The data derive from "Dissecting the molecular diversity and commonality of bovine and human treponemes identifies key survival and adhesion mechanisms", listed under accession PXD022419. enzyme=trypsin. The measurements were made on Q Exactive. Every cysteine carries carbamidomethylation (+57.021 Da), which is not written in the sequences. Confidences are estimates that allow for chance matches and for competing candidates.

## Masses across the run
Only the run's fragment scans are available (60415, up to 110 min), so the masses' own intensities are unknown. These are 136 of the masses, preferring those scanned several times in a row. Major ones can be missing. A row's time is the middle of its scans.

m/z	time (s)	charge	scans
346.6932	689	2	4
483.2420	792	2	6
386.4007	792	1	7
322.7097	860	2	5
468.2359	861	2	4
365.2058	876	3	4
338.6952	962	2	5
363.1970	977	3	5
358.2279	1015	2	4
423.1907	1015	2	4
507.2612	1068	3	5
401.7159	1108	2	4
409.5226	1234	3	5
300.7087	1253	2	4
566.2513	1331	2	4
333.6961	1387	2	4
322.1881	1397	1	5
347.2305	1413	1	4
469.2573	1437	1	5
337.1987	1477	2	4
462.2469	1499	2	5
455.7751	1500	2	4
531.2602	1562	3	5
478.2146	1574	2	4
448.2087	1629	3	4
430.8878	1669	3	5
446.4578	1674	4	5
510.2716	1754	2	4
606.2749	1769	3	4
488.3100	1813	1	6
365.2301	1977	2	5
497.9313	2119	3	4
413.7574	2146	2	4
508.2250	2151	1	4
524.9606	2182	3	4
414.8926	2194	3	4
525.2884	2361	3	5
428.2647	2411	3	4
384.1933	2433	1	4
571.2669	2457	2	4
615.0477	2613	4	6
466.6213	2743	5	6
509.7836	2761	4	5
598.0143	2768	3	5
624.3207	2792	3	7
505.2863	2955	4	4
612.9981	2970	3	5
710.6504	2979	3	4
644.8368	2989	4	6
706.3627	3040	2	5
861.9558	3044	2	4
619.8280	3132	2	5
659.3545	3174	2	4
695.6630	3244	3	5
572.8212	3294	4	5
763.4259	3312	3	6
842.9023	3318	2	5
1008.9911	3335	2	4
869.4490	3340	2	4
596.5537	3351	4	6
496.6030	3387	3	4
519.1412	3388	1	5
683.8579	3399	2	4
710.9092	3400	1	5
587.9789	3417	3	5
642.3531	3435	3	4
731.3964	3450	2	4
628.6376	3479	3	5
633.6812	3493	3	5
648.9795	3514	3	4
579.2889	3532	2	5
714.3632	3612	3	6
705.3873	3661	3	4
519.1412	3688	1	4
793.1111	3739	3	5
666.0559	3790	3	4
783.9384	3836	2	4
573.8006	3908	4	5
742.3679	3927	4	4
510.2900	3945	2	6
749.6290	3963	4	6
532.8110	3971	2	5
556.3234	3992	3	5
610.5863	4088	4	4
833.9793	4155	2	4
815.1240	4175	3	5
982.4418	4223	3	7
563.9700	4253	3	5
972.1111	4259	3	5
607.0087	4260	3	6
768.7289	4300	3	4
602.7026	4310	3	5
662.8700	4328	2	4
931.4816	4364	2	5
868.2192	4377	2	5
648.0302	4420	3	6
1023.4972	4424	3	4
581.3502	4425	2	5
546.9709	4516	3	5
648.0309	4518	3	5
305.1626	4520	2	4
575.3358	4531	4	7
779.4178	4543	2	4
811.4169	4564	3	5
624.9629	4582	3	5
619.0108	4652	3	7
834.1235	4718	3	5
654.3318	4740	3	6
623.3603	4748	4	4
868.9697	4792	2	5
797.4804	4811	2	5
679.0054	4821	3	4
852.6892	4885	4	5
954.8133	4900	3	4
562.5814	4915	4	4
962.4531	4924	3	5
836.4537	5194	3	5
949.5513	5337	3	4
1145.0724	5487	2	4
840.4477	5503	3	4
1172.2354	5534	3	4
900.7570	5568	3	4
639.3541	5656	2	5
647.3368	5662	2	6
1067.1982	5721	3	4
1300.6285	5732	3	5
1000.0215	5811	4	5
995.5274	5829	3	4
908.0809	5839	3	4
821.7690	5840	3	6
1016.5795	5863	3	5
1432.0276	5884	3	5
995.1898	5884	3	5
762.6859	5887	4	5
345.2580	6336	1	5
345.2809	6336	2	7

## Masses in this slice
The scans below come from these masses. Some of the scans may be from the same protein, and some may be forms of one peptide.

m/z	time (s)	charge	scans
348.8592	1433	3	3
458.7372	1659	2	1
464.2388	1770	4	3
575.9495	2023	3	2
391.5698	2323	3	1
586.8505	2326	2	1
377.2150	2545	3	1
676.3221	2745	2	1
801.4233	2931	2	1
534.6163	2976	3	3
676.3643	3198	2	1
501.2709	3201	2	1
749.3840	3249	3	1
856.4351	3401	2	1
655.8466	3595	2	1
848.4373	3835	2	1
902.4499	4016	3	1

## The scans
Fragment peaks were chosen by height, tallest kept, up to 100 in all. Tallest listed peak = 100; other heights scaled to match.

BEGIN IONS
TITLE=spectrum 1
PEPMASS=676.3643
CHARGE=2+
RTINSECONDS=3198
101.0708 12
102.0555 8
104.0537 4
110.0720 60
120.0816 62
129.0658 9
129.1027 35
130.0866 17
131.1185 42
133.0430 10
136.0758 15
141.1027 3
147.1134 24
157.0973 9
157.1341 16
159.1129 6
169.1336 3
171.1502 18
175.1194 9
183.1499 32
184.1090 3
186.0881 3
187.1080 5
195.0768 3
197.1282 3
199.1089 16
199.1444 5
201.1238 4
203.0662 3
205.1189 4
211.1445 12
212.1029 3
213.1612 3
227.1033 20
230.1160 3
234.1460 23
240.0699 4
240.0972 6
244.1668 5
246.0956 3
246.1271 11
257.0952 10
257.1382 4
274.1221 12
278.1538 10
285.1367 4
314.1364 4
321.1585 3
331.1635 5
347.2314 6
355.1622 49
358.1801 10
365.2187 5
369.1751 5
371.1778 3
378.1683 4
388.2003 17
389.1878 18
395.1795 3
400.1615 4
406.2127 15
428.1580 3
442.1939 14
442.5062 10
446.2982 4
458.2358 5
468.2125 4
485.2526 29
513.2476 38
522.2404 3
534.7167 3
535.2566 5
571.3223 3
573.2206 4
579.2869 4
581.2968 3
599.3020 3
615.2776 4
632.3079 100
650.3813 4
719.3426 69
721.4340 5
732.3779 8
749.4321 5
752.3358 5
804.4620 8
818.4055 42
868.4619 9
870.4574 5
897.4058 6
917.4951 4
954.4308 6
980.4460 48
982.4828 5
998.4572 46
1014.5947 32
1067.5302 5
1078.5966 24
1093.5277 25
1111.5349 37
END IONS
Annotation: y1 (147.1134), y2 (234.1460), y3 (347.2314), y4 (446.2982), y6 (650.3813), y7 (721.4340), y8 (868.4619), y10 (1078.5966), b2 (274.1221), b3 (371.1778), y1-H2O (129.1027), y1-NH3 (130.0866), y8-CH4SO (804.4620), y10-CH4SO (1014.5947), a2 (246.1271), M immonium (104.0537), F immonium (120.0816), C(cam) immonium (133.0430)
Peptide candidates:
  ICPIM[Oxidation]AGFVISK - confident, 98%
From: TRAP transporter substrate-binding protein DctP (FUT82_07170, A0AAE6ITT1, Treponema phagedenis)
Probably mixed in: IDFHPETGTLVVSPEQMK/3 at m/z 676.68, with y2 (278.1538), y3 (406.2127), b4 (513.2476), y4 (535.2566), y5 (632.3079), y6 (719.3426), y7 (818.4055), b9 (998.4572)

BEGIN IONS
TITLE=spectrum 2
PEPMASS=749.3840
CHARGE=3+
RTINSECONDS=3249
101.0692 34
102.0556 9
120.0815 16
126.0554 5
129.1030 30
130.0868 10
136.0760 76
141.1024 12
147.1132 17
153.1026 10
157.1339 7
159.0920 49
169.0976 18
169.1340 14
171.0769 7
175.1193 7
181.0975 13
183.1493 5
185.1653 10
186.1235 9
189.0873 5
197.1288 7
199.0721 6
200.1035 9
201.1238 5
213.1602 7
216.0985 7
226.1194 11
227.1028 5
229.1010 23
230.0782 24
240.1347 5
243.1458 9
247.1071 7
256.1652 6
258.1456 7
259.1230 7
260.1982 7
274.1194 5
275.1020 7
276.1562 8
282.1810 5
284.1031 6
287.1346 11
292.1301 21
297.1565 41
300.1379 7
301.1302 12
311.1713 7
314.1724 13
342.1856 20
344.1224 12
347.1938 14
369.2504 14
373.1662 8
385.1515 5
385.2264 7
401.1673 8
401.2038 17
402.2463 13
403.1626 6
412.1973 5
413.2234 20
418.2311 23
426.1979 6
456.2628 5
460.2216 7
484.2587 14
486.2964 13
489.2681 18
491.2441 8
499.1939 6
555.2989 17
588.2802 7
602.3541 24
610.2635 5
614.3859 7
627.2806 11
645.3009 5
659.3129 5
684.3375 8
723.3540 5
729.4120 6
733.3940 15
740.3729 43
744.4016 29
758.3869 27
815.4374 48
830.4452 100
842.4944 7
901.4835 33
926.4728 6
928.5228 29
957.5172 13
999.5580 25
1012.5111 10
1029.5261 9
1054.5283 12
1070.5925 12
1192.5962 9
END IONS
Annotation: y1 (147.1132), y2 (276.1562), y3 (347.1938), y4 (418.2311), y5 (489.2681), y6 (602.3541), y7 (733.3940), y8 (830.4452), y9 (901.4835), y11 (1192.5962), b3 (403.1626), b5 (645.3009), b6 (758.3869), b8 (926.4728), b9 (1054.5283), y1-H2O (129.1030), y1-NH3 (130.0868), y2-H2O (258.1456), y4-NH3 (401.2038), y10-NH3 (1012.5111), b2-H2O (199.0721), b3-H2O (385.1515), b4-H2O (499.1939), b6-H2O (740.3729), a1 (102.0556), a2 (189.0873), internal-PA-CO (141.1024), internal-PA (169.0976), internal-AQ (200.1035), internal-PM (229.1010), internal-NK (243.1458), internal-LAA (256.1652), internal-SW (274.1194), internal-IPA (282.1810), internal-QY (292.1301), internal-PAQ (297.1565), internal-APM (300.1379), internal-WN (301.1302), internal-PML (342.1856), internal-APML (413.2234), internal-PAQY (460.2216), internal-PMLAA (484.2587), internal-PMLAAA (555.2989), internal-PAQYQ (588.2802), internal-PAQYQA (659.3129), Y immonium (136.0760), W immonium (159.0920)
Peptide candidates:
  ESWNKIPAQYQAPMLAAAEK - confident, 99%
From: TRAP transporter substrate-binding protein DctP (FUT82_07170, A0AAE6ITT1, Treponema phagedenis)

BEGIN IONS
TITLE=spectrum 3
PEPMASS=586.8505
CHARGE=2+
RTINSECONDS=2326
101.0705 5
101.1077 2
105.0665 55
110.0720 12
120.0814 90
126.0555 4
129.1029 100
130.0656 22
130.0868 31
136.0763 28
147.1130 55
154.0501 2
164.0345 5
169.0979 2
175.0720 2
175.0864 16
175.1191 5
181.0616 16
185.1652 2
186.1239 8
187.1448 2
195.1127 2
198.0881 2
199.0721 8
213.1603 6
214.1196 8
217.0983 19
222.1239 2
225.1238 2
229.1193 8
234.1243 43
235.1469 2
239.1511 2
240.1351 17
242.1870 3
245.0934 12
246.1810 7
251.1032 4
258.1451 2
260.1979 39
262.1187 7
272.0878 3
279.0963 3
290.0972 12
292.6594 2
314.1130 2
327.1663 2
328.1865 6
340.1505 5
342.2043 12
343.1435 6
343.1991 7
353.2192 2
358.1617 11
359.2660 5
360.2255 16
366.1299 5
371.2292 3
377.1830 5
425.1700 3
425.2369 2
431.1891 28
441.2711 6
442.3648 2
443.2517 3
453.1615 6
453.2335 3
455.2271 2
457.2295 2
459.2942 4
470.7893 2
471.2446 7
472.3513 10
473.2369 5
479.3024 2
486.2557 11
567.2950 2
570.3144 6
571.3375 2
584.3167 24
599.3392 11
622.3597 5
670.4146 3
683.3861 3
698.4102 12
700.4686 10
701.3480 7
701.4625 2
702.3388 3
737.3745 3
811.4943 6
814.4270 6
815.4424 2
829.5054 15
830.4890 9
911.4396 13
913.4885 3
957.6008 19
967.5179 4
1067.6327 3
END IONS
Annotation: y1 (147.1130), y2 (260.1979), y3 (359.2660), y4 (472.3513), y6 (700.4686), y7 (829.5054), y8 (957.6008), y8++ (479.3024), b4 (473.2369), b6 (701.3480), b7 (814.4270), y1-H2O (129.1029), y1-NH3 (130.0868), y2-H2O (242.1870), y7-H2O (811.4943), y8-NH3++ (470.7893), b2-H2O (198.0881), b2-NH3 (199.0721), b3-NH3 (327.1663), b4-H2O (455.2271), internal-DLV (328.1865), internal-ELD-H2O (340.1505), internal-LDL (342.2043), internal-KEL-H2O (353.2192), internal-ELD (358.1617), internal-KEL (371.2292), internal-LDLV (441.2711), internal-ELDL (471.2446), internal-KELD (486.2557), Q immonium (101.0705), K immonium (101.1077)
Peptide candidates:
  SQKELDLVLK - confident, 99%
From: TRAP transporter substrate-binding protein DctP (FUT82_07170, A0AAE6ITT1, Treponema phagedenis)

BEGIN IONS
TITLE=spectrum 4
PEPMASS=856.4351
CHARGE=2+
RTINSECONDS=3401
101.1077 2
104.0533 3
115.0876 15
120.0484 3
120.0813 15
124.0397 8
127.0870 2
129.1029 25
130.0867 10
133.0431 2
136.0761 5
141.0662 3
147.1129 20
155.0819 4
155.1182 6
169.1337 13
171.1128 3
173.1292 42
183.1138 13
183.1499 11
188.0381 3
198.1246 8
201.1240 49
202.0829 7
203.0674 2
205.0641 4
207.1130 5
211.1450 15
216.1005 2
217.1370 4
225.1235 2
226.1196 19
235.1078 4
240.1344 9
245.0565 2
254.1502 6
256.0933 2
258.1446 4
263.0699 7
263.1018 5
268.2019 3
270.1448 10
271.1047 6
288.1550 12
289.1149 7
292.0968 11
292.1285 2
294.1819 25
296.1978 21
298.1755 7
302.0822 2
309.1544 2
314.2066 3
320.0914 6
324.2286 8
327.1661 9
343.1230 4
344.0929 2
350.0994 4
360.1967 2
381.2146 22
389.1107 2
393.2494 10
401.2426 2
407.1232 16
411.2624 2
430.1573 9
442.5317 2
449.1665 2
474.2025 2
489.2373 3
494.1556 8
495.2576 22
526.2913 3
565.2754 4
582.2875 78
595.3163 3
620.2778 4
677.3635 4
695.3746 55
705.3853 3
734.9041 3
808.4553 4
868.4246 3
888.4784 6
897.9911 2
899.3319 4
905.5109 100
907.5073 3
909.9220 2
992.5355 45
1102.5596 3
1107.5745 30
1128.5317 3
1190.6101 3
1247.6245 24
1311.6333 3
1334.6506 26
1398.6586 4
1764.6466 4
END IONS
Annotation: y1 (147.1129), y2 (294.1819), y3 (381.2146), y4 (495.2576), y5 (582.2875), y6 (695.3746), y7 (808.4553), y8 (905.5109), y9 (992.5355), y10 (1107.5745), y12 (1311.6333), y13 (1398.6586), b2 (201.1240), b3 (314.2066), b4 (401.2426), y1-H2O (129.1029), y1-NH3 (130.0867), y6-H2O (677.3635), y8-NH3 (888.4784), y11-CH4SO (1190.6101), y12-CH4SO (1247.6245), b2-H2O (183.1138), b3-H2O (296.1978), a2 (173.1292), internal-PI-CO (183.1499), internal-SN (202.0829), internal-DS (203.0674), internal-GM[Oxidation] (205.0641), internal-SF-CO (207.1130), internal-PI (211.1450), internal-SF (235.1078), internal-LSG-H2O (240.1344), internal-LSG (258.1446), internal-M[Oxidation]D (263.0699), internal-SLS-H2O (270.1448), internal-SNS-H2O (271.1047), internal-SLS (288.1550), internal-SNS (289.1149), internal-SGM[Oxidation] (292.0968), internal-SPI (298.1755), internal-GM[Oxidation]D (320.0914), internal-PIL (324.2286), internal-M[Oxidation]DS (350.0994), internal-SGM[Oxidation]D (407.1232), internal-SPIL (411.2624), K immonium (101.1077), M immonium (104.0533), F immonium (120.0813)
Peptide candidates:
  LSLSGM[Oxidation]DSPILSNSFK - confident, 99%
From: TRAP transporter substrate-binding protein DctP (FUT82_07170, A0AAE6ITT1, Treponema phagedenis)

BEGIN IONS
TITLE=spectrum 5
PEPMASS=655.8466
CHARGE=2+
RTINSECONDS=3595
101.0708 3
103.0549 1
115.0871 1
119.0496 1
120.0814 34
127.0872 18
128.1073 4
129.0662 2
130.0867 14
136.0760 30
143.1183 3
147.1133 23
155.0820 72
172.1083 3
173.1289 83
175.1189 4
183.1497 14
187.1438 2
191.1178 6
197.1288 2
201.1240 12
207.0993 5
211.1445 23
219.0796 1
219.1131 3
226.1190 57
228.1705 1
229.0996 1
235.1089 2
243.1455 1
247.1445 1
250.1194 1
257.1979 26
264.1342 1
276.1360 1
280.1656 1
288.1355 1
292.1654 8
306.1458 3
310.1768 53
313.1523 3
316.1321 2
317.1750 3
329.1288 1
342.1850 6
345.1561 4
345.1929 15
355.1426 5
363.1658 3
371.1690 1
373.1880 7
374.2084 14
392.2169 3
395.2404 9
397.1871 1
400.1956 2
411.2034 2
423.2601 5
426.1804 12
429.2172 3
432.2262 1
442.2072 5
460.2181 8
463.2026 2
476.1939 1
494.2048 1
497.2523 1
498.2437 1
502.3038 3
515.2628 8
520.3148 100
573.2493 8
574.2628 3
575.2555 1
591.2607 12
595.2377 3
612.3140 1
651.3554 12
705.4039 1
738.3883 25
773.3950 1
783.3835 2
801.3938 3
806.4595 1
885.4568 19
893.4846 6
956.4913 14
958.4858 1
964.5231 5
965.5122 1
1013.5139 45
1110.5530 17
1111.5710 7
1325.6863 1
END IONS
Annotation: y1 (147.1133), y2 (310.1768), y3 (423.2601), y4 (520.3148), y5 (651.3554), y6 (738.3883), y7 (885.4568), y8 (956.4913), y9 (1013.5139), b2 (201.1240), y1-NH3 (130.0867), y2-H2O (292.1654), y4-H2O (502.3038), b3-H2O (280.1656), a2 (173.1289), internal-GA-CO (101.0708), internal-PG-CO (127.0872), internal-GA (129.0662), internal-PG (155.0820), internal-LP-CO (183.1497), internal-AF-CO (191.1178), internal-LP (211.1445), internal-SM (219.0796), internal-AF (219.1131), internal-PGA (226.1190), internal-MP (229.0996), internal-FS (235.1089), internal-GAF (276.1360), internal-AFS-H2O (288.1355), internal-AFS (306.1458), internal-SMP (316.1321), internal-MPL (342.1850), internal-GAFS (363.1658), internal-PGAF (373.1880), internal-PLY (374.2084), internal-SMPL (429.2172), internal-PGAFS (460.2181), internal-FSMP (463.2026), internal-PGAFSM (591.2607), F immonium (120.0814), Y immonium (136.0760)
Peptide candidates:
  SLPGAFSMPLYK - confident, 99%
From: TRAP transporter substrate-binding protein DctP (FUT82_07170, A0AAE6ITT1, Treponema phagedenis)
Probably mixed in: SIFASTGNVFLR/2 at m/z 656.36, with y1 (175.1189), y6 (705.4039), y7 (806.4595), y8 (893.4846), y9 (964.5231)

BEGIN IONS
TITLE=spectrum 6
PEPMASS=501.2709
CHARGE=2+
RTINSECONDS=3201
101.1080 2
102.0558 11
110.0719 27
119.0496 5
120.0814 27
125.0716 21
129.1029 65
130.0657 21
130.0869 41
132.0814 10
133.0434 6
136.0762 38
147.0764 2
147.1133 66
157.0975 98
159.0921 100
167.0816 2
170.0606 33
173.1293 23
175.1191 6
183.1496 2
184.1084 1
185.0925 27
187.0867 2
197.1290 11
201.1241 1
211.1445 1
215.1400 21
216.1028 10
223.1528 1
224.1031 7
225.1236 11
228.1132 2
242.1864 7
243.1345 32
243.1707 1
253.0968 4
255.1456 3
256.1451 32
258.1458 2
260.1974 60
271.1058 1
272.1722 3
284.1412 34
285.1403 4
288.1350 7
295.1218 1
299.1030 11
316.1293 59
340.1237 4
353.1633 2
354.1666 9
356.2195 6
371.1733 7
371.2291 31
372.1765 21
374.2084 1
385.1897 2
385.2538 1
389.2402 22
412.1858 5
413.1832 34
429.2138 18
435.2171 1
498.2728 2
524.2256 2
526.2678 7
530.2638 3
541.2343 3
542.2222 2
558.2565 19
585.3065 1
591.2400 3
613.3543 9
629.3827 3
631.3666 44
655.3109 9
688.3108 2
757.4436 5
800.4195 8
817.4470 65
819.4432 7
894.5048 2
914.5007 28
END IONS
Annotation: y1 (147.1133), y2 (260.1974), y3 (389.2402), y5 (631.3666), y6 (817.4470), y7 (914.5007), b2 (185.0925), b3 (371.1733), y1-H2O (129.1029), y1-NH3 (130.0869), y2-H2O (242.1864), y2-NH3 (243.1707), y3-H2O (371.2291), y5-H2O (613.3543), y6-NH3 (800.4195), b2-H2O (167.0816), b3-H2O (353.1633), a2 (157.0975), internal-EI-CO (215.1400), internal-EI-H2O (225.1236), internal-EI (243.1345), internal-PW-CO (256.1451), internal-PW (284.1412), internal-WE-CO (288.1350), internal-WE (316.1293), internal-EIE-H2O (354.1666), internal-IEL (356.2195), internal-EIE (372.1765), internal-PWE (413.1832), internal-WEI (429.2138), internal-PWEI (526.2678), internal-WEIE (558.2565), internal-PWEIE (655.3109), K immonium (101.1080), E immonium (102.0558), W immonium (159.0921)
Peptide candidates:
  SPWEIELK - confident, 99%
From: TRAP transporter substrate-binding protein DctP (FUT82_07170, A0AAE6ITT1, Treponema phagedenis)
Probably mixed in: SICPFHQMLLPR/3 at m/z 500.26, with y1 (175.1191), b2 (201.1241), y2 (272.1722), y3 (385.2538), y5 (629.3827), y6 (757.4436), y7 (894.5048)

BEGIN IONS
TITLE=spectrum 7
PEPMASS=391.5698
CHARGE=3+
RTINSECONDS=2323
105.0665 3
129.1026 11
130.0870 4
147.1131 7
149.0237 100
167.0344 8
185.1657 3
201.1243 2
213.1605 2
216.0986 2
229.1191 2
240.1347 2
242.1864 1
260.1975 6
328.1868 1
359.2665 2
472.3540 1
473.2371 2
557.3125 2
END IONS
The same neutral mass as scan 3, in a different charge state and at about the same time. The peaks in common include that scan's b4, y1, y2, y3 and y4.
Annotation: y1 (147.1131), y2 (260.1975), y3 (359.2665), y4 (472.3540), b2 (216.0986), b4 (473.2371), y1-H2O (129.1026), y1-NH3 (130.0870), y2-H2O (242.1864)
Peptide candidates:
  SQKELDLVLK - confident, 99%
From: TRAP transporter substrate-binding protein DctP (FUT82_07170, A0AAE6ITT1, Treponema phagedenis)

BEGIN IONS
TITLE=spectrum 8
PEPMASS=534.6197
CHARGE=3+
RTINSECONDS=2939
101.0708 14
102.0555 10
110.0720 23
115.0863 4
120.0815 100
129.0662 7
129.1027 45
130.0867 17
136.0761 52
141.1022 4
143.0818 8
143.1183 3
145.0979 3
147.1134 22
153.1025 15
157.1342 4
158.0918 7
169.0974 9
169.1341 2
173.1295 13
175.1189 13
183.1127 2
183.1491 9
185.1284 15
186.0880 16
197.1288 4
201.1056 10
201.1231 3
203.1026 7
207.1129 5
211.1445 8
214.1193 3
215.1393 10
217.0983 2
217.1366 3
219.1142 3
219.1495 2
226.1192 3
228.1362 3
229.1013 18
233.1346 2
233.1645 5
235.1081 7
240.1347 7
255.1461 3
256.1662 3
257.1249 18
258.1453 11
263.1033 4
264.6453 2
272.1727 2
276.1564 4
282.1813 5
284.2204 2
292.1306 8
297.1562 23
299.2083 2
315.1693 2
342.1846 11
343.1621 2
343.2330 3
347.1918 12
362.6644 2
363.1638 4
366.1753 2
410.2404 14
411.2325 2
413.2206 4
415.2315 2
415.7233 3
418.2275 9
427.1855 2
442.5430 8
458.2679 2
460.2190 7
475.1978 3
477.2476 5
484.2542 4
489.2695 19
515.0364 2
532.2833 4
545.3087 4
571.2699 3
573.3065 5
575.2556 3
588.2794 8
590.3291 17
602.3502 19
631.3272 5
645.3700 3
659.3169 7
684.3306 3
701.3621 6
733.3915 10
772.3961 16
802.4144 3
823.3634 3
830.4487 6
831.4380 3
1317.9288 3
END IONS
Against scan 2, the neutral mass is about 644.29 Da lighter. The peaks in common include that scan's y1, y2, y3, y4, y5, y6, y7 and y8. Moved by the same mass: that scan's b8 to 282.1813 (b3 here), b9 to 410.2404 (b4 here).
Annotation: y1 (147.1134), y2 (276.1564), y3 (347.1918), y4 (418.2275), y5 (489.2695), y6 (602.3502), y7 (733.3915), y8 (830.4487), y8++ (415.7233), b2 (211.1445), b3 (282.1813), b4 (410.2404), b5 (573.3065), b6 (701.3621), b7 (772.3961), y1-H2O (129.1027), y1-NH3 (130.0867), y2-H2O (258.1453), y4-NH3++ (201.1056), b6-NH3 (684.3306), a2 (183.1491), a5 (545.3087), internal-AAA (214.1193), internal-LAA (256.1662), internal-PAQ (297.1562), internal-PML (342.1846), internal-AAAE (343.1621), internal-AQY (363.1638), internal-APML (413.2206), internal-PAQY (460.2190), internal-PAQYQ (588.2794), internal-PAQYQA (659.3169), Q immonium (101.0708), E immonium (102.0555), Y immonium (136.0761)
Peptide candidates:
  IPAQYQAPMLAAAEK - confident, 99%
From: TRAP transporter substrate-binding protein DctP (FUT82_07170, A0AAE6ITT1, Treponema phagedenis)

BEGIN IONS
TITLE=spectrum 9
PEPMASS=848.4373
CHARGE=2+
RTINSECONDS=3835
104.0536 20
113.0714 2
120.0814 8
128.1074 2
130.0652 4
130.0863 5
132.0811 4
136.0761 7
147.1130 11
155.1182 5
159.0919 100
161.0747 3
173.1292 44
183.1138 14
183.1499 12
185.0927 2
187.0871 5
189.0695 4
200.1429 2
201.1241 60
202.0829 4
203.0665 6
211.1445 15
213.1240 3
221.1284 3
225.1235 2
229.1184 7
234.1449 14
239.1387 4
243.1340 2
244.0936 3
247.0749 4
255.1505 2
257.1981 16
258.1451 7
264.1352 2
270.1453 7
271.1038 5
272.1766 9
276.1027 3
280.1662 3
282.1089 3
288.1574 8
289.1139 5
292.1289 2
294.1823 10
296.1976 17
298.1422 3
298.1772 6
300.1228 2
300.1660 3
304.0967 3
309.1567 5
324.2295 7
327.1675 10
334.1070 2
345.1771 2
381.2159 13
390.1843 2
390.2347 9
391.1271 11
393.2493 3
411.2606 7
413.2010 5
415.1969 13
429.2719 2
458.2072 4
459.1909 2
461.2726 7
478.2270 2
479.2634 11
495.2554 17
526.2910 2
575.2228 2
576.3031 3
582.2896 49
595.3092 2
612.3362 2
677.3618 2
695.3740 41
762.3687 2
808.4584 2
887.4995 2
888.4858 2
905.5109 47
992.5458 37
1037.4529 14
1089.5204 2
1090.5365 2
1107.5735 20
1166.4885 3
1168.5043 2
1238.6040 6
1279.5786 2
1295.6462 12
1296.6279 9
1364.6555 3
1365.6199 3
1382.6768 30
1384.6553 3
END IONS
Relative to scan 4, the neutral mass is about 16.00 Da lighter. The peaks in common include that scan's y3, y4, y5, y6, y7, y8, y9 and y10. Shifted by that mass: that scan's y12 to 1295.6462, y13 to 1382.6768.
Annotation: y1 (147.1130), y2 (294.1823), y3 (381.2159), y4 (495.2554), y5 (582.2896), y6 (695.3740), y7 (808.4584), y8 (905.5109), y9 (992.5458), y10 (1107.5735), y11 (1238.6040), y12 (1295.6462), y13 (1382.6768), b2 (201.1241), y1-NH3 (130.0863), y4-NH3 (478.2270), y6-H2O (677.3618), y8-H2O (887.4995), y8-NH3 (888.4858), y10-NH3 (1090.5365), y13-H2O (1364.6555), b2-H2O (183.1138), b3-H2O (296.1976), a2 (173.1292), internal-GM-CO (161.0747), internal-PI-CO (183.1499), internal-SP (185.0927), internal-GM (189.0695), internal-SN (202.0829), internal-DS (203.0665), internal-PI (211.1445), internal-MD (247.0749), internal-LSG (258.1451), internal-SLS-H2O (270.1453), internal-SNS-H2O (271.1038), internal-SGM (276.1027), internal-SPI-H2O (280.1662), internal-SLS (288.1574), internal-SNS (289.1139), internal-SPI (298.1772), internal-GMD (304.0967), internal-PIL (324.2295), internal-MDS (334.1070), internal-SLSG (345.1771), internal-SGMD (391.1271), internal-SPIL (411.2606), internal-DSPI (413.2010), internal-PILSNS (612.3362), M immonium (104.0536), F immonium (120.0814)
Peptide candidates:
  LSLSGMDSPILSNSFK - confident, 99%
From: TRAP transporter substrate-binding protein DctP (FUT82_07170, A0AAE6ITT1, Treponema phagedenis)
Probably mixed in: DLWLEGMSADDAGVSK/2 at m/z 847.39, with b2 (229.1184), y2 (234.1449), y4 (390.2347), b3 (415.1969), y5 (461.2726), y6 (576.3031), y8 (762.3687), y11 (1037.4529)

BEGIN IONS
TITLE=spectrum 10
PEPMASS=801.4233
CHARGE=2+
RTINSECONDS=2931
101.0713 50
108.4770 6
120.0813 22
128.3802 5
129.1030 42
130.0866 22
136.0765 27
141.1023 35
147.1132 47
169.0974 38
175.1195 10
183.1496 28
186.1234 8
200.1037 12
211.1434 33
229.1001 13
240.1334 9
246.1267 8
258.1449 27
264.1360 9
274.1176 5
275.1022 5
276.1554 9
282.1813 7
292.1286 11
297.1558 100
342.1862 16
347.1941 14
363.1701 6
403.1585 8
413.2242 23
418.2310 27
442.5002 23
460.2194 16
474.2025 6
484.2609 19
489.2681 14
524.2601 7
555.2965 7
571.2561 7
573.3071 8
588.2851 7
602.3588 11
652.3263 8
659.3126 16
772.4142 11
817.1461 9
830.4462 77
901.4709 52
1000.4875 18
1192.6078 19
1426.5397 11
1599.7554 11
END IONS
The same neutral mass as scan 8, at another charge and at about the same time. The peaks in common include scan 8's b7, y1, y2, y3, y4, y5, y6 and y8.
Annotation: y1 (147.1132), y2 (276.1554), y3 (347.1941), y4 (418.2310), y5 (489.2681), y6 (602.3588), y8 (830.4462), y9 (901.4709), y11 (1192.6078), b2 (211.1434), b3 (282.1813), b5 (573.3071), b7 (772.4142), b9 (1000.4875), y1-H2O (129.1030), y1-NH3 (130.0866), y2-H2O (258.1449), y11-NH3++ (588.2851), y12-NH3++ (652.3263), b5-H2O (555.2965), a2 (183.1496), internal-PA-CO (141.1023), internal-PA (169.0974), internal-AQ (200.1037), internal-PM (229.1001), internal-QY-CO (264.1360), internal-QY (292.1286), internal-PAQ (297.1558), internal-PML (342.1862), internal-AQY (363.1701), internal-APML (413.2242), internal-PAQY (460.2194), internal-PMLAA (484.2609), internal-PAQYQA (659.3126), Q immonium (101.0713), Y immonium (136.0765)
Peptide candidates:
  IPAQYQAPMLAAAEK - confident, 99%
From: TRAP transporter substrate-binding protein DctP (FUT82_07170, A0AAE6ITT1, Treponema phagedenis)

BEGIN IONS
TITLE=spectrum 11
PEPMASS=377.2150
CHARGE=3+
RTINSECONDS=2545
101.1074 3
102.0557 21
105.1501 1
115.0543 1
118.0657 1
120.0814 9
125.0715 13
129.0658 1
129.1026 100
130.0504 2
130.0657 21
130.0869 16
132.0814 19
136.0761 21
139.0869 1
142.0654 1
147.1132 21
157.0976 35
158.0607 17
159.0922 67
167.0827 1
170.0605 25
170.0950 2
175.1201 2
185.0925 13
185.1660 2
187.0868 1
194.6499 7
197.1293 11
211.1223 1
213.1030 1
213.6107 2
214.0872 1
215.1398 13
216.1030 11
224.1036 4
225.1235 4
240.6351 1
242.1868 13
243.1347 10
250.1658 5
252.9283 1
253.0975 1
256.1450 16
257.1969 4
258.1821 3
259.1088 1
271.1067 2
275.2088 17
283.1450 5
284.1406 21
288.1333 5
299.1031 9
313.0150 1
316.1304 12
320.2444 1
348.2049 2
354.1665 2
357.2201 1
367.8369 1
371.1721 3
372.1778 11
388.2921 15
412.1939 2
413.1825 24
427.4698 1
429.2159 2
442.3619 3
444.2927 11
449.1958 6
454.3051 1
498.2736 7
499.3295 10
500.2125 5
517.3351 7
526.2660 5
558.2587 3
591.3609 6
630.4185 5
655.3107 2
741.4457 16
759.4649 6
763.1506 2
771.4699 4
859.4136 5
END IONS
Against scan 6, the neutral mass is about 128.10 Da heavier. The peaks in common include that scan's b2, b3 and y1. Shifted by that mass: that scan's y2 to 388.2921 (y3 here), y3 to 517.3351 (y4 here), y5 to 759.4649 (y6 here).
Annotation: y1 (147.1132), y2 (275.2088), y3 (388.2921), y3++ (194.6499), y4 (517.3351), y5 (630.4185), y6 (759.4649), y8+++ (348.2049), b2 (185.0925), b3 (371.1721), b4 (500.2125), y1-H2O (129.1026), y1-NH3 (130.0869), y2-H2O (257.1969), y2-NH3 (258.1821), y4-H2O (499.3295), y4-H2O++ (250.1658), y6-H2O (741.4457), b2-H2O (167.0827), a2 (157.0976), internal-EIE-H2O (354.1665), internal-EIE (372.1778), internal-PWE (413.1825), internal-WEI (429.2159), internal-PWEI (526.2660), internal-WEIE (558.2587), internal-PWEIE (655.3107), K immonium (101.1074), E immonium (102.0557), W immonium (159.0922)
Peptide candidates:
  SPWEIELKK - confident, 99%
From: TRAP transporter substrate-binding protein DctP (FUT82_07170, A0AAE6ITT1, Treponema phagedenis)

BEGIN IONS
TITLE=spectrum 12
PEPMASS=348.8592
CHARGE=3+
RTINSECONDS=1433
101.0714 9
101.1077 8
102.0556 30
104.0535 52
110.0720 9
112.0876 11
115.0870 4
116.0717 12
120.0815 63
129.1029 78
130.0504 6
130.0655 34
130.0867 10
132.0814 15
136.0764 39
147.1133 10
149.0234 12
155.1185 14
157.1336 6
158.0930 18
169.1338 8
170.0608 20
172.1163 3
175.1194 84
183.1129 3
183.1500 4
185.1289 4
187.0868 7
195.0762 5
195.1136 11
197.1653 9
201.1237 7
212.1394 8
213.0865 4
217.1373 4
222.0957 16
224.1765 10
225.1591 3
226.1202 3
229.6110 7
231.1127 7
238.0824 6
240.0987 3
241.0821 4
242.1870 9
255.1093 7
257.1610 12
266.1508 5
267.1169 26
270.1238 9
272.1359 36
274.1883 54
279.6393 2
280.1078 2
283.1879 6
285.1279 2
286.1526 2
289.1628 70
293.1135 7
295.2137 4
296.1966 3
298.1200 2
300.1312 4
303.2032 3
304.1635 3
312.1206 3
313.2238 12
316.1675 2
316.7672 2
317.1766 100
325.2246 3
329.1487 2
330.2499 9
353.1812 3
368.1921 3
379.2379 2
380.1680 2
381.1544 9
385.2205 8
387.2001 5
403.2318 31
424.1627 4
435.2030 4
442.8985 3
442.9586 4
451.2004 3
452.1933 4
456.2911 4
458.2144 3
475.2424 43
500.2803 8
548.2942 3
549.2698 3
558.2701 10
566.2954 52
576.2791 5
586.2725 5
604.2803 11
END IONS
Annotation: y1 (175.1194), y2 (289.1628), y3 (475.2424), y4 (604.2803), b2 (242.1870), b3 (313.2238), y1-NH3 (158.0930), y2-NH3 (272.1359), y3-NH3 (458.2144), y3-NH3++ (229.6110), y4-H2O (586.2725), b2-H2O (224.1765), b2-NH3 (225.1591), b3-H2O (295.2137), b3-NH3 (296.1966), b4-H2O++ (212.1394), a1 (101.1077), internal-AQE (329.1487), Q immonium (101.0714), E immonium (102.0556), R-NH3 immonium (112.0876)
Peptide candidates:
  KLAQEWNR - confident, 99%
From: TRAP transporter substrate-binding protein DctP (FUT82_07170, A0AAE6ITT1, Treponema phagedenis)

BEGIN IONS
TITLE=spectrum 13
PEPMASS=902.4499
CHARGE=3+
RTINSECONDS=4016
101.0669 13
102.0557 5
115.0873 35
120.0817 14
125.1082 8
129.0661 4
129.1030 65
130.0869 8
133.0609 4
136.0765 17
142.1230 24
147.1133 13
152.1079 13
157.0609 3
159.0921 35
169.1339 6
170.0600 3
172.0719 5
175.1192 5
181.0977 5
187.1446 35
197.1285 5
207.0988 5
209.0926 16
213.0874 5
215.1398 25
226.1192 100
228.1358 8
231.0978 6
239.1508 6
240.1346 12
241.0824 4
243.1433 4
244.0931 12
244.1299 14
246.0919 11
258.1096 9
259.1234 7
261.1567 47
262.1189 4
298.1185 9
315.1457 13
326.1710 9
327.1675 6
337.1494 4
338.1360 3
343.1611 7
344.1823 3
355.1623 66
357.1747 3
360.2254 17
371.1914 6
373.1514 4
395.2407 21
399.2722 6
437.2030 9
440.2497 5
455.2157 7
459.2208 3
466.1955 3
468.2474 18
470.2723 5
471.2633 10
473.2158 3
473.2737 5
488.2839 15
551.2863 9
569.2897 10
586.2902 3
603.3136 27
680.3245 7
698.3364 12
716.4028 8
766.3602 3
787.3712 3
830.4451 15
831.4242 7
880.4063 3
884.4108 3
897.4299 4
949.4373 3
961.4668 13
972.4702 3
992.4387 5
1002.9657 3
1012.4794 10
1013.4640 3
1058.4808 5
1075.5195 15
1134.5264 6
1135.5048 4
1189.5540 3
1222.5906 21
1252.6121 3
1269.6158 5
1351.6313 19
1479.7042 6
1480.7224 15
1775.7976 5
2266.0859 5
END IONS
Annotation: y1 (147.1133), y2 (261.1567), y3 (360.2254), y4 (488.2839), y5 (603.3136), y6 (716.4028), y7 (830.4451), y8 (961.4668), y9 (1075.5195), y10 (1222.5906), y11 (1351.6313), y12 (1479.7042), y14++ (897.4299), y16++ (1012.4794), y18 (2266.0859), b2 (215.1398), b4 (440.2497), b5 (569.2897), y1-H2O (129.1030), y1-NH3 (130.0869), y2-H2O (243.1433), y2-NH3 (244.1299), y4-H2O (470.2723), y4-NH3 (471.2633), y5-NH3 (586.2902), y9-NH3 (1058.4808), b2-H2O (197.1285), b5-H2O (551.2863), a2 (187.1446), internal-ELT-H2O (326.1710), internal-TPQ (327.1675), internal-PQE-H2O (337.1494), internal-NID (343.1611), internal-ELT (344.1823), internal-PQE (355.1623), internal-IDQ (357.1747), internal-QEL (371.1914), internal-PQEL (468.2474), internal-NMNI (473.2158), internal-PQELTE (698.3364), E immonium (102.0557), F immonium (120.0817), W immonium (159.0921)
Peptide candidates:
  LTPQELTEWQKEFNMNIDQVNK - confident, 99%
From: TRAP transporter substrate-binding protein DctP (FUT82_07170, A0AAE6ITT1, Treponema phagedenis)

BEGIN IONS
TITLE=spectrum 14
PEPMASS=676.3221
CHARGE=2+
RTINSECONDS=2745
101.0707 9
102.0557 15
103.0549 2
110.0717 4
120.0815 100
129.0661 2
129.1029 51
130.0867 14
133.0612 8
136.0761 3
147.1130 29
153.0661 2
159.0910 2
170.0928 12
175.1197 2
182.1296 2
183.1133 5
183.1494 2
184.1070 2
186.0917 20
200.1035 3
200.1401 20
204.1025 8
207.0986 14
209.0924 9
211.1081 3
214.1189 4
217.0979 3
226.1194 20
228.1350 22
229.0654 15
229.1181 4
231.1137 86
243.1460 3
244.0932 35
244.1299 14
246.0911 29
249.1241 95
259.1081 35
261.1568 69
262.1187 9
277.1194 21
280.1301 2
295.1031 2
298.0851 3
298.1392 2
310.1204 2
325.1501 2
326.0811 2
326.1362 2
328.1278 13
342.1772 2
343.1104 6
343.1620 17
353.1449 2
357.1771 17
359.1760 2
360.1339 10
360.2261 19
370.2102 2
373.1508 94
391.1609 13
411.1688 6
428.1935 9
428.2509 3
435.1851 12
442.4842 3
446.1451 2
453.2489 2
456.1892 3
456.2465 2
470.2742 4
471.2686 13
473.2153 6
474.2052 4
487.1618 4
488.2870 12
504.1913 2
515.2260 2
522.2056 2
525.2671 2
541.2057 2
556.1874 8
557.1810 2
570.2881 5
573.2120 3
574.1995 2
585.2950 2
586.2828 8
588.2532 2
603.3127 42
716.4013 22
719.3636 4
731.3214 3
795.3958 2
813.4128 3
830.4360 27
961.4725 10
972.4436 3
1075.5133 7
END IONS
Relative to scan 13, the neutral mass is about 1353.70 Da lighter. The peaks in common include scan 13's y2, y3, y4, y5, y6, y7, y8 and y9.
Annotation: y1 (147.1130), y2 (261.1568), y3 (360.2261), y4 (488.2870), y5 (603.3127), y6 (716.4013), y7 (830.4360), y8 (961.4725), y9 (1075.5133), b2 (277.1194), b3 (391.1609), b4 (522.2056), y1-H2O (129.1029), y1-NH3 (130.0867), y2-H2O (243.1460), y2-NH3 (244.1299), y4-H2O (470.2742), y5-H2O (585.2950), y5-NH3 (586.2828), y7-NH3 (813.4128), b2-H2O (259.1081), b3-H2O (373.1508), b4-H2O (504.1913), b6-H2O (731.3214), a1 (102.0557), a2 (249.1241), internal-NI-CO (200.1401), internal-VN (214.1189), internal-NI (228.1350), internal-ID (229.1181), internal-DQ (244.0932), internal-NM (246.0911), internal-FN (262.1187), internal-QVN (342.1772), internal-NID (343.1620), internal-IDQ (357.1771), internal-MNI (359.1760), internal-NMN (360.1339), internal-IDQV (456.2465), internal-MNID (474.2052), Q immonium (101.0707), F immonium (120.0815)
Peptide candidates:
  EFNMNIDQVNK - confident, 99%
From: TRAP transporter substrate-binding protein DctP (FUT82_07170, A0AAE6ITT1, Treponema phagedenis)

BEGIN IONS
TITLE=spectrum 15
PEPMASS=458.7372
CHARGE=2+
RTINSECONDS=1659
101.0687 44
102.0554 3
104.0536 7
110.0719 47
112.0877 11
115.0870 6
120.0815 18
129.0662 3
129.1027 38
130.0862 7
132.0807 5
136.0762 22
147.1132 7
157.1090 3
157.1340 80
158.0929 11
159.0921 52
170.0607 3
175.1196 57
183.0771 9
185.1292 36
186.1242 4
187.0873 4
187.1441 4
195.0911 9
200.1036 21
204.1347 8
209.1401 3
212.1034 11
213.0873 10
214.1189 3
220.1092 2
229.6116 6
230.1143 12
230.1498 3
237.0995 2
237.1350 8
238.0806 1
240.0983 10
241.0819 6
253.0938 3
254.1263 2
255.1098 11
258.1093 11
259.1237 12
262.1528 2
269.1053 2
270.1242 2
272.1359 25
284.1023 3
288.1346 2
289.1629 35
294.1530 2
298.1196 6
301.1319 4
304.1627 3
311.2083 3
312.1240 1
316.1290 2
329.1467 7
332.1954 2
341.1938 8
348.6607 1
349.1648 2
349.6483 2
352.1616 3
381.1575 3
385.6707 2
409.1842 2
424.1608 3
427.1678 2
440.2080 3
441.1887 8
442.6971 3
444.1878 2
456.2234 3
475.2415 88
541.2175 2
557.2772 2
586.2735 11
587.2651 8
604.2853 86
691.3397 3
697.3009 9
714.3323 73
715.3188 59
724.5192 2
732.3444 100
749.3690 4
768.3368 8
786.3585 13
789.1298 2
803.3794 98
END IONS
Compared with scan 12, the neutral mass is about 128.10 Da lighter. Recurring here: that scan's y1, y2, y3 and y4. Shifted by that mass: that scan's b3 to 185.1292 (b2 here).
Annotation: y1 (175.1196), y2 (289.1629), y3 (475.2415), y4 (604.2853), y5 (732.3444), y6 (803.3794), b2 (185.1292), y1-H2O (157.1090), y1-NH3 (158.0929), y2-NH3 (272.1359), y4-H2O (586.2735), y5-H2O (714.3323), y5-NH3 (715.3188), y6-NH3 (786.3585), a2 (157.1340), internal-AQ (200.1036), internal-QE-CO (230.1143), internal-QE-H2O (240.0983), internal-QE (258.1093), internal-EW-CO (288.1346), internal-EW-H2O (298.1196), internal-WN (301.1319), internal-EW (316.1290), internal-AQE (329.1467), internal-QEW (444.1878), E immonium (102.0554), R-NH3 immonium (112.0877), W immonium (159.0921)
Peptide candidates:
  LAQEWNR - confident, 99%
From: TRAP transporter substrate-binding protein DctP (FUT82_07170, A0AAE6ITT1, Treponema phagedenis)

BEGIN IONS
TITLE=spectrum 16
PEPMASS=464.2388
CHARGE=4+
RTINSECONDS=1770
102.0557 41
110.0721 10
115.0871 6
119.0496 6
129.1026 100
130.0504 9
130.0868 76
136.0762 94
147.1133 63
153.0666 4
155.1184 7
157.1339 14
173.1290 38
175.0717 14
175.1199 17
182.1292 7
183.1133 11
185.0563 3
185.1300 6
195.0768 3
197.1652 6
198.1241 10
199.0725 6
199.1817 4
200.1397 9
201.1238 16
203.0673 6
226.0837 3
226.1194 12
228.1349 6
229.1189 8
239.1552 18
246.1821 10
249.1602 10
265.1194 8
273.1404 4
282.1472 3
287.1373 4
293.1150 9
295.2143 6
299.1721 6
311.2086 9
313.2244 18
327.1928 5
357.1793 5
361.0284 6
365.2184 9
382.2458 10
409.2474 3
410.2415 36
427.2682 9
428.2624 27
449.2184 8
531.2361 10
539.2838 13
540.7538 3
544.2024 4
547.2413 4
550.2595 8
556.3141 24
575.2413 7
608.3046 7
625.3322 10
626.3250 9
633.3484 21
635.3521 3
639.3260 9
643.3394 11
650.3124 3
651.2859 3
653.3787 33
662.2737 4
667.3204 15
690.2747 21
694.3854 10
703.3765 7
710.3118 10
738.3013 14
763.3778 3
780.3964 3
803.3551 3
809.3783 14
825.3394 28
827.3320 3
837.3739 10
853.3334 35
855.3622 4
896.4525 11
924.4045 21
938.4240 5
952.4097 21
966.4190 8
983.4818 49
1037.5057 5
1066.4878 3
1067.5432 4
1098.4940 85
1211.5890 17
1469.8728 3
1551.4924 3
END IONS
Annotation: y1 (147.1133), y2 (246.1821), y3 (409.2474), y5 (694.3854), y7 (896.4525), y8 (983.4818), y9 (1098.4940), y10 (1211.5890), b2 (200.1397), b3 (313.2244), b4 (427.2682), b5 (556.3141), b6 (643.3394), y1-H2O (129.1026), y1-NH3 (130.0868), y9-H2O++ (540.7538), b2-H2O (182.1292), b2-NH3 (183.1133), b3-H2O (295.2143), b4-NH3 (410.2415), b5-NH3 (539.2838), b6-H2O (625.3322), b6-NH3 (626.3250), b12-NH3++ (650.3124), internal-AL-CO (157.1339), internal-SL-CO (173.1290), internal-SS (175.0717), internal-DS-H2O (185.0563), internal-AL (185.1300), internal-SL (201.1238), internal-DS (203.0673), internal-LN (228.1349), internal-LD (229.1189), internal-EY-CO (265.1194), internal-EY (293.1150), internal-ALN (299.1721), internal-LNE (357.1793), internal-REY (449.2184), E immonium (102.0557), Y immonium (136.0762)
Peptide candidates:
  KALNESLDSSDREYVK - confident, 99%
From: TRAP transporter substrate-binding protein DctP (FUT82_07170, A0AAE6ITT1, Treponema phagedenis)

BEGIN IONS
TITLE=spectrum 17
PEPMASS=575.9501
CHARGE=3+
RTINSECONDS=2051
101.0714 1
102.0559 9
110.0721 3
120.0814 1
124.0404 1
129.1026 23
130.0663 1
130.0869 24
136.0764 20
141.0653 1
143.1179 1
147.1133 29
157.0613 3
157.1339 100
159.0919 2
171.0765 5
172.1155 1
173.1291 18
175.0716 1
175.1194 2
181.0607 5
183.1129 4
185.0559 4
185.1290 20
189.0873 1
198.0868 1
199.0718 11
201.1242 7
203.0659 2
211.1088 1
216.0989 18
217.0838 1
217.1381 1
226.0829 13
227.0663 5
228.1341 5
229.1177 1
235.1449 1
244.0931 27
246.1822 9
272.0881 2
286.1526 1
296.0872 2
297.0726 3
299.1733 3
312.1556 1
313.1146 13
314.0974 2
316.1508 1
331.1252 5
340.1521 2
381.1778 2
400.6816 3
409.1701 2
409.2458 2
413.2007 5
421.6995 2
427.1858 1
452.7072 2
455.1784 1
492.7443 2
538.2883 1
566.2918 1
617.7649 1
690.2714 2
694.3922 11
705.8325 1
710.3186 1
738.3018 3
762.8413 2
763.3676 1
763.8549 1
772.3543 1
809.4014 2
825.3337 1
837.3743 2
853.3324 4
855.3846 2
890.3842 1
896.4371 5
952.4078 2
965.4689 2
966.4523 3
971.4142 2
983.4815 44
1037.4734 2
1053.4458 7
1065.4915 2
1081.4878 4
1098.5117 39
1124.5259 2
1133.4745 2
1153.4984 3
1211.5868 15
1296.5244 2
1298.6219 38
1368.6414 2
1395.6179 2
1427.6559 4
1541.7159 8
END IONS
Relative to scan 16, this peptide measures about 128.10 Da lighter. Recurring here: that scan's y1, y2, y3, y5, y7, y8, y9 and y10. Moved by the same mass: scan 16's b3 to 185.1290 (b2 here), b4 to 299.1733 (b3 here).
Annotation: y1 (147.1133), y2 (246.1822), y3 (409.2458), y4 (538.2883), y5 (694.3922), y7 (896.4371), y8 (983.4815), y9 (1098.5117), y10 (1211.5868), y11 (1298.6219), y12 (1427.6559), y13 (1541.7159), b2 (185.1290), b3 (299.1733), y1-H2O (129.1026), y1-NH3 (130.0869), y8-H2O (965.4689), y8-NH3 (966.4523), y9-NH3 (1081.4878), y12-NH3++ (705.8325), y13-NH3++ (762.8413), a2 (157.1339), internal-SS-H2O (157.0613), internal-SL-CO (173.1291), internal-SS (175.0716), internal-SL-H2O (183.1129), internal-DS-H2O (185.0559), internal-ES-CO (189.0873), internal-ES-H2O (199.0718), internal-SL (201.1242), internal-DS (203.0659), internal-NE-CO (216.0989), internal-ES (217.0838), internal-NE-H2O (226.0829), internal-LN (228.1341), internal-LD (229.1177), internal-NE (244.0931), internal-RE (286.1526), internal-NES-H2O (313.1146), internal-SLD (316.1508), internal-NES (331.1252), E immonium (102.0559), Y immonium (136.0764)
Peptide candidates:
  ALNESLDSSDREYVK - confident, 99%
From: TRAP transporter substrate-binding protein DctP (FUT82_07170, A0AAE6ITT1, Treponema phagedenis)

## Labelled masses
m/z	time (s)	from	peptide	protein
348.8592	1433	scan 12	KLAQEWNR	TRAP transporter substrate-binding protein DctP (A0AAE6ITT1)
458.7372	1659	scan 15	LAQEWNR	TRAP transporter substrate-binding protein DctP (A0AAE6ITT1)
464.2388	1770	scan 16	KALNESLDSSDREYVK	TRAP transporter substrate-binding protein DctP (A0AAE6ITT1)
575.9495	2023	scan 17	ALNESLDSSDREYVK	TRAP transporter substrate-binding protein DctP (A0AAE6ITT1)
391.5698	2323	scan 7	SQKELDLVLK	TRAP transporter substrate-binding protein DctP (A0AAE6ITT1)
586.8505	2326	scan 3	SQKELDLVLK	TRAP transporter substrate-binding protein DctP (A0AAE6ITT1)
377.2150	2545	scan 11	SPWEIELKK	TRAP transporter substrate-binding protein DctP (A0AAE6ITT1)
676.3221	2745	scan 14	EFNMNIDQVNK	TRAP transporter substrate-binding protein DctP (A0AAE6ITT1)
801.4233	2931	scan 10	IPAQYQAPMLAAAEK	TRAP transporter substrate-binding protein DctP (A0AAE6ITT1)
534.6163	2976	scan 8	IPAQYQAPMLAAAEK	TRAP transporter substrate-binding protein DctP (A0AAE6ITT1)
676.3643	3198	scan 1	ICPIM[Oxidation]AGFVISK	TRAP transporter substrate-binding protein DctP (A0AAE6ITT1)
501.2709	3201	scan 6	SPWEIELK	TRAP transporter substrate-binding protein DctP (A0AAE6ITT1)
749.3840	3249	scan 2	ESWNKIPAQYQAPMLAAAEK	TRAP transporter substrate-binding protein DctP (A0AAE6ITT1)
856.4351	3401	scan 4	LSLSGM[Oxidation]DSPILSNSFK	TRAP transporter substrate-binding protein DctP (A0AAE6ITT1)
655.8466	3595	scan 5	SLPGAFSMPLYK	TRAP transporter substrate-binding protein DctP (A0AAE6ITT1)
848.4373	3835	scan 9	LSLSGMDSPILSNSFK	TRAP transporter substrate-binding protein DctP (A0AAE6ITT1)
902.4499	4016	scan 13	LTPQELTEWQKEFNMNIDQVNK	TRAP transporter substrate-binding protein DctP (A0AAE6ITT1)

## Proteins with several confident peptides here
- Scans 1, 2, 3, 4, 5, 6, 7, 8, 9, 10, 11, 12, 13, 14, 15, 16 and 17: 14 peptides of TRAP transporter substrate-binding protein DctP (FUT82_07170, A0AAE6ITT1, Treponema phagedenis). These scans cover residues 38-53, 120-129, 174-189, 239-270, 273-288 and 300-333 of its 341 residues.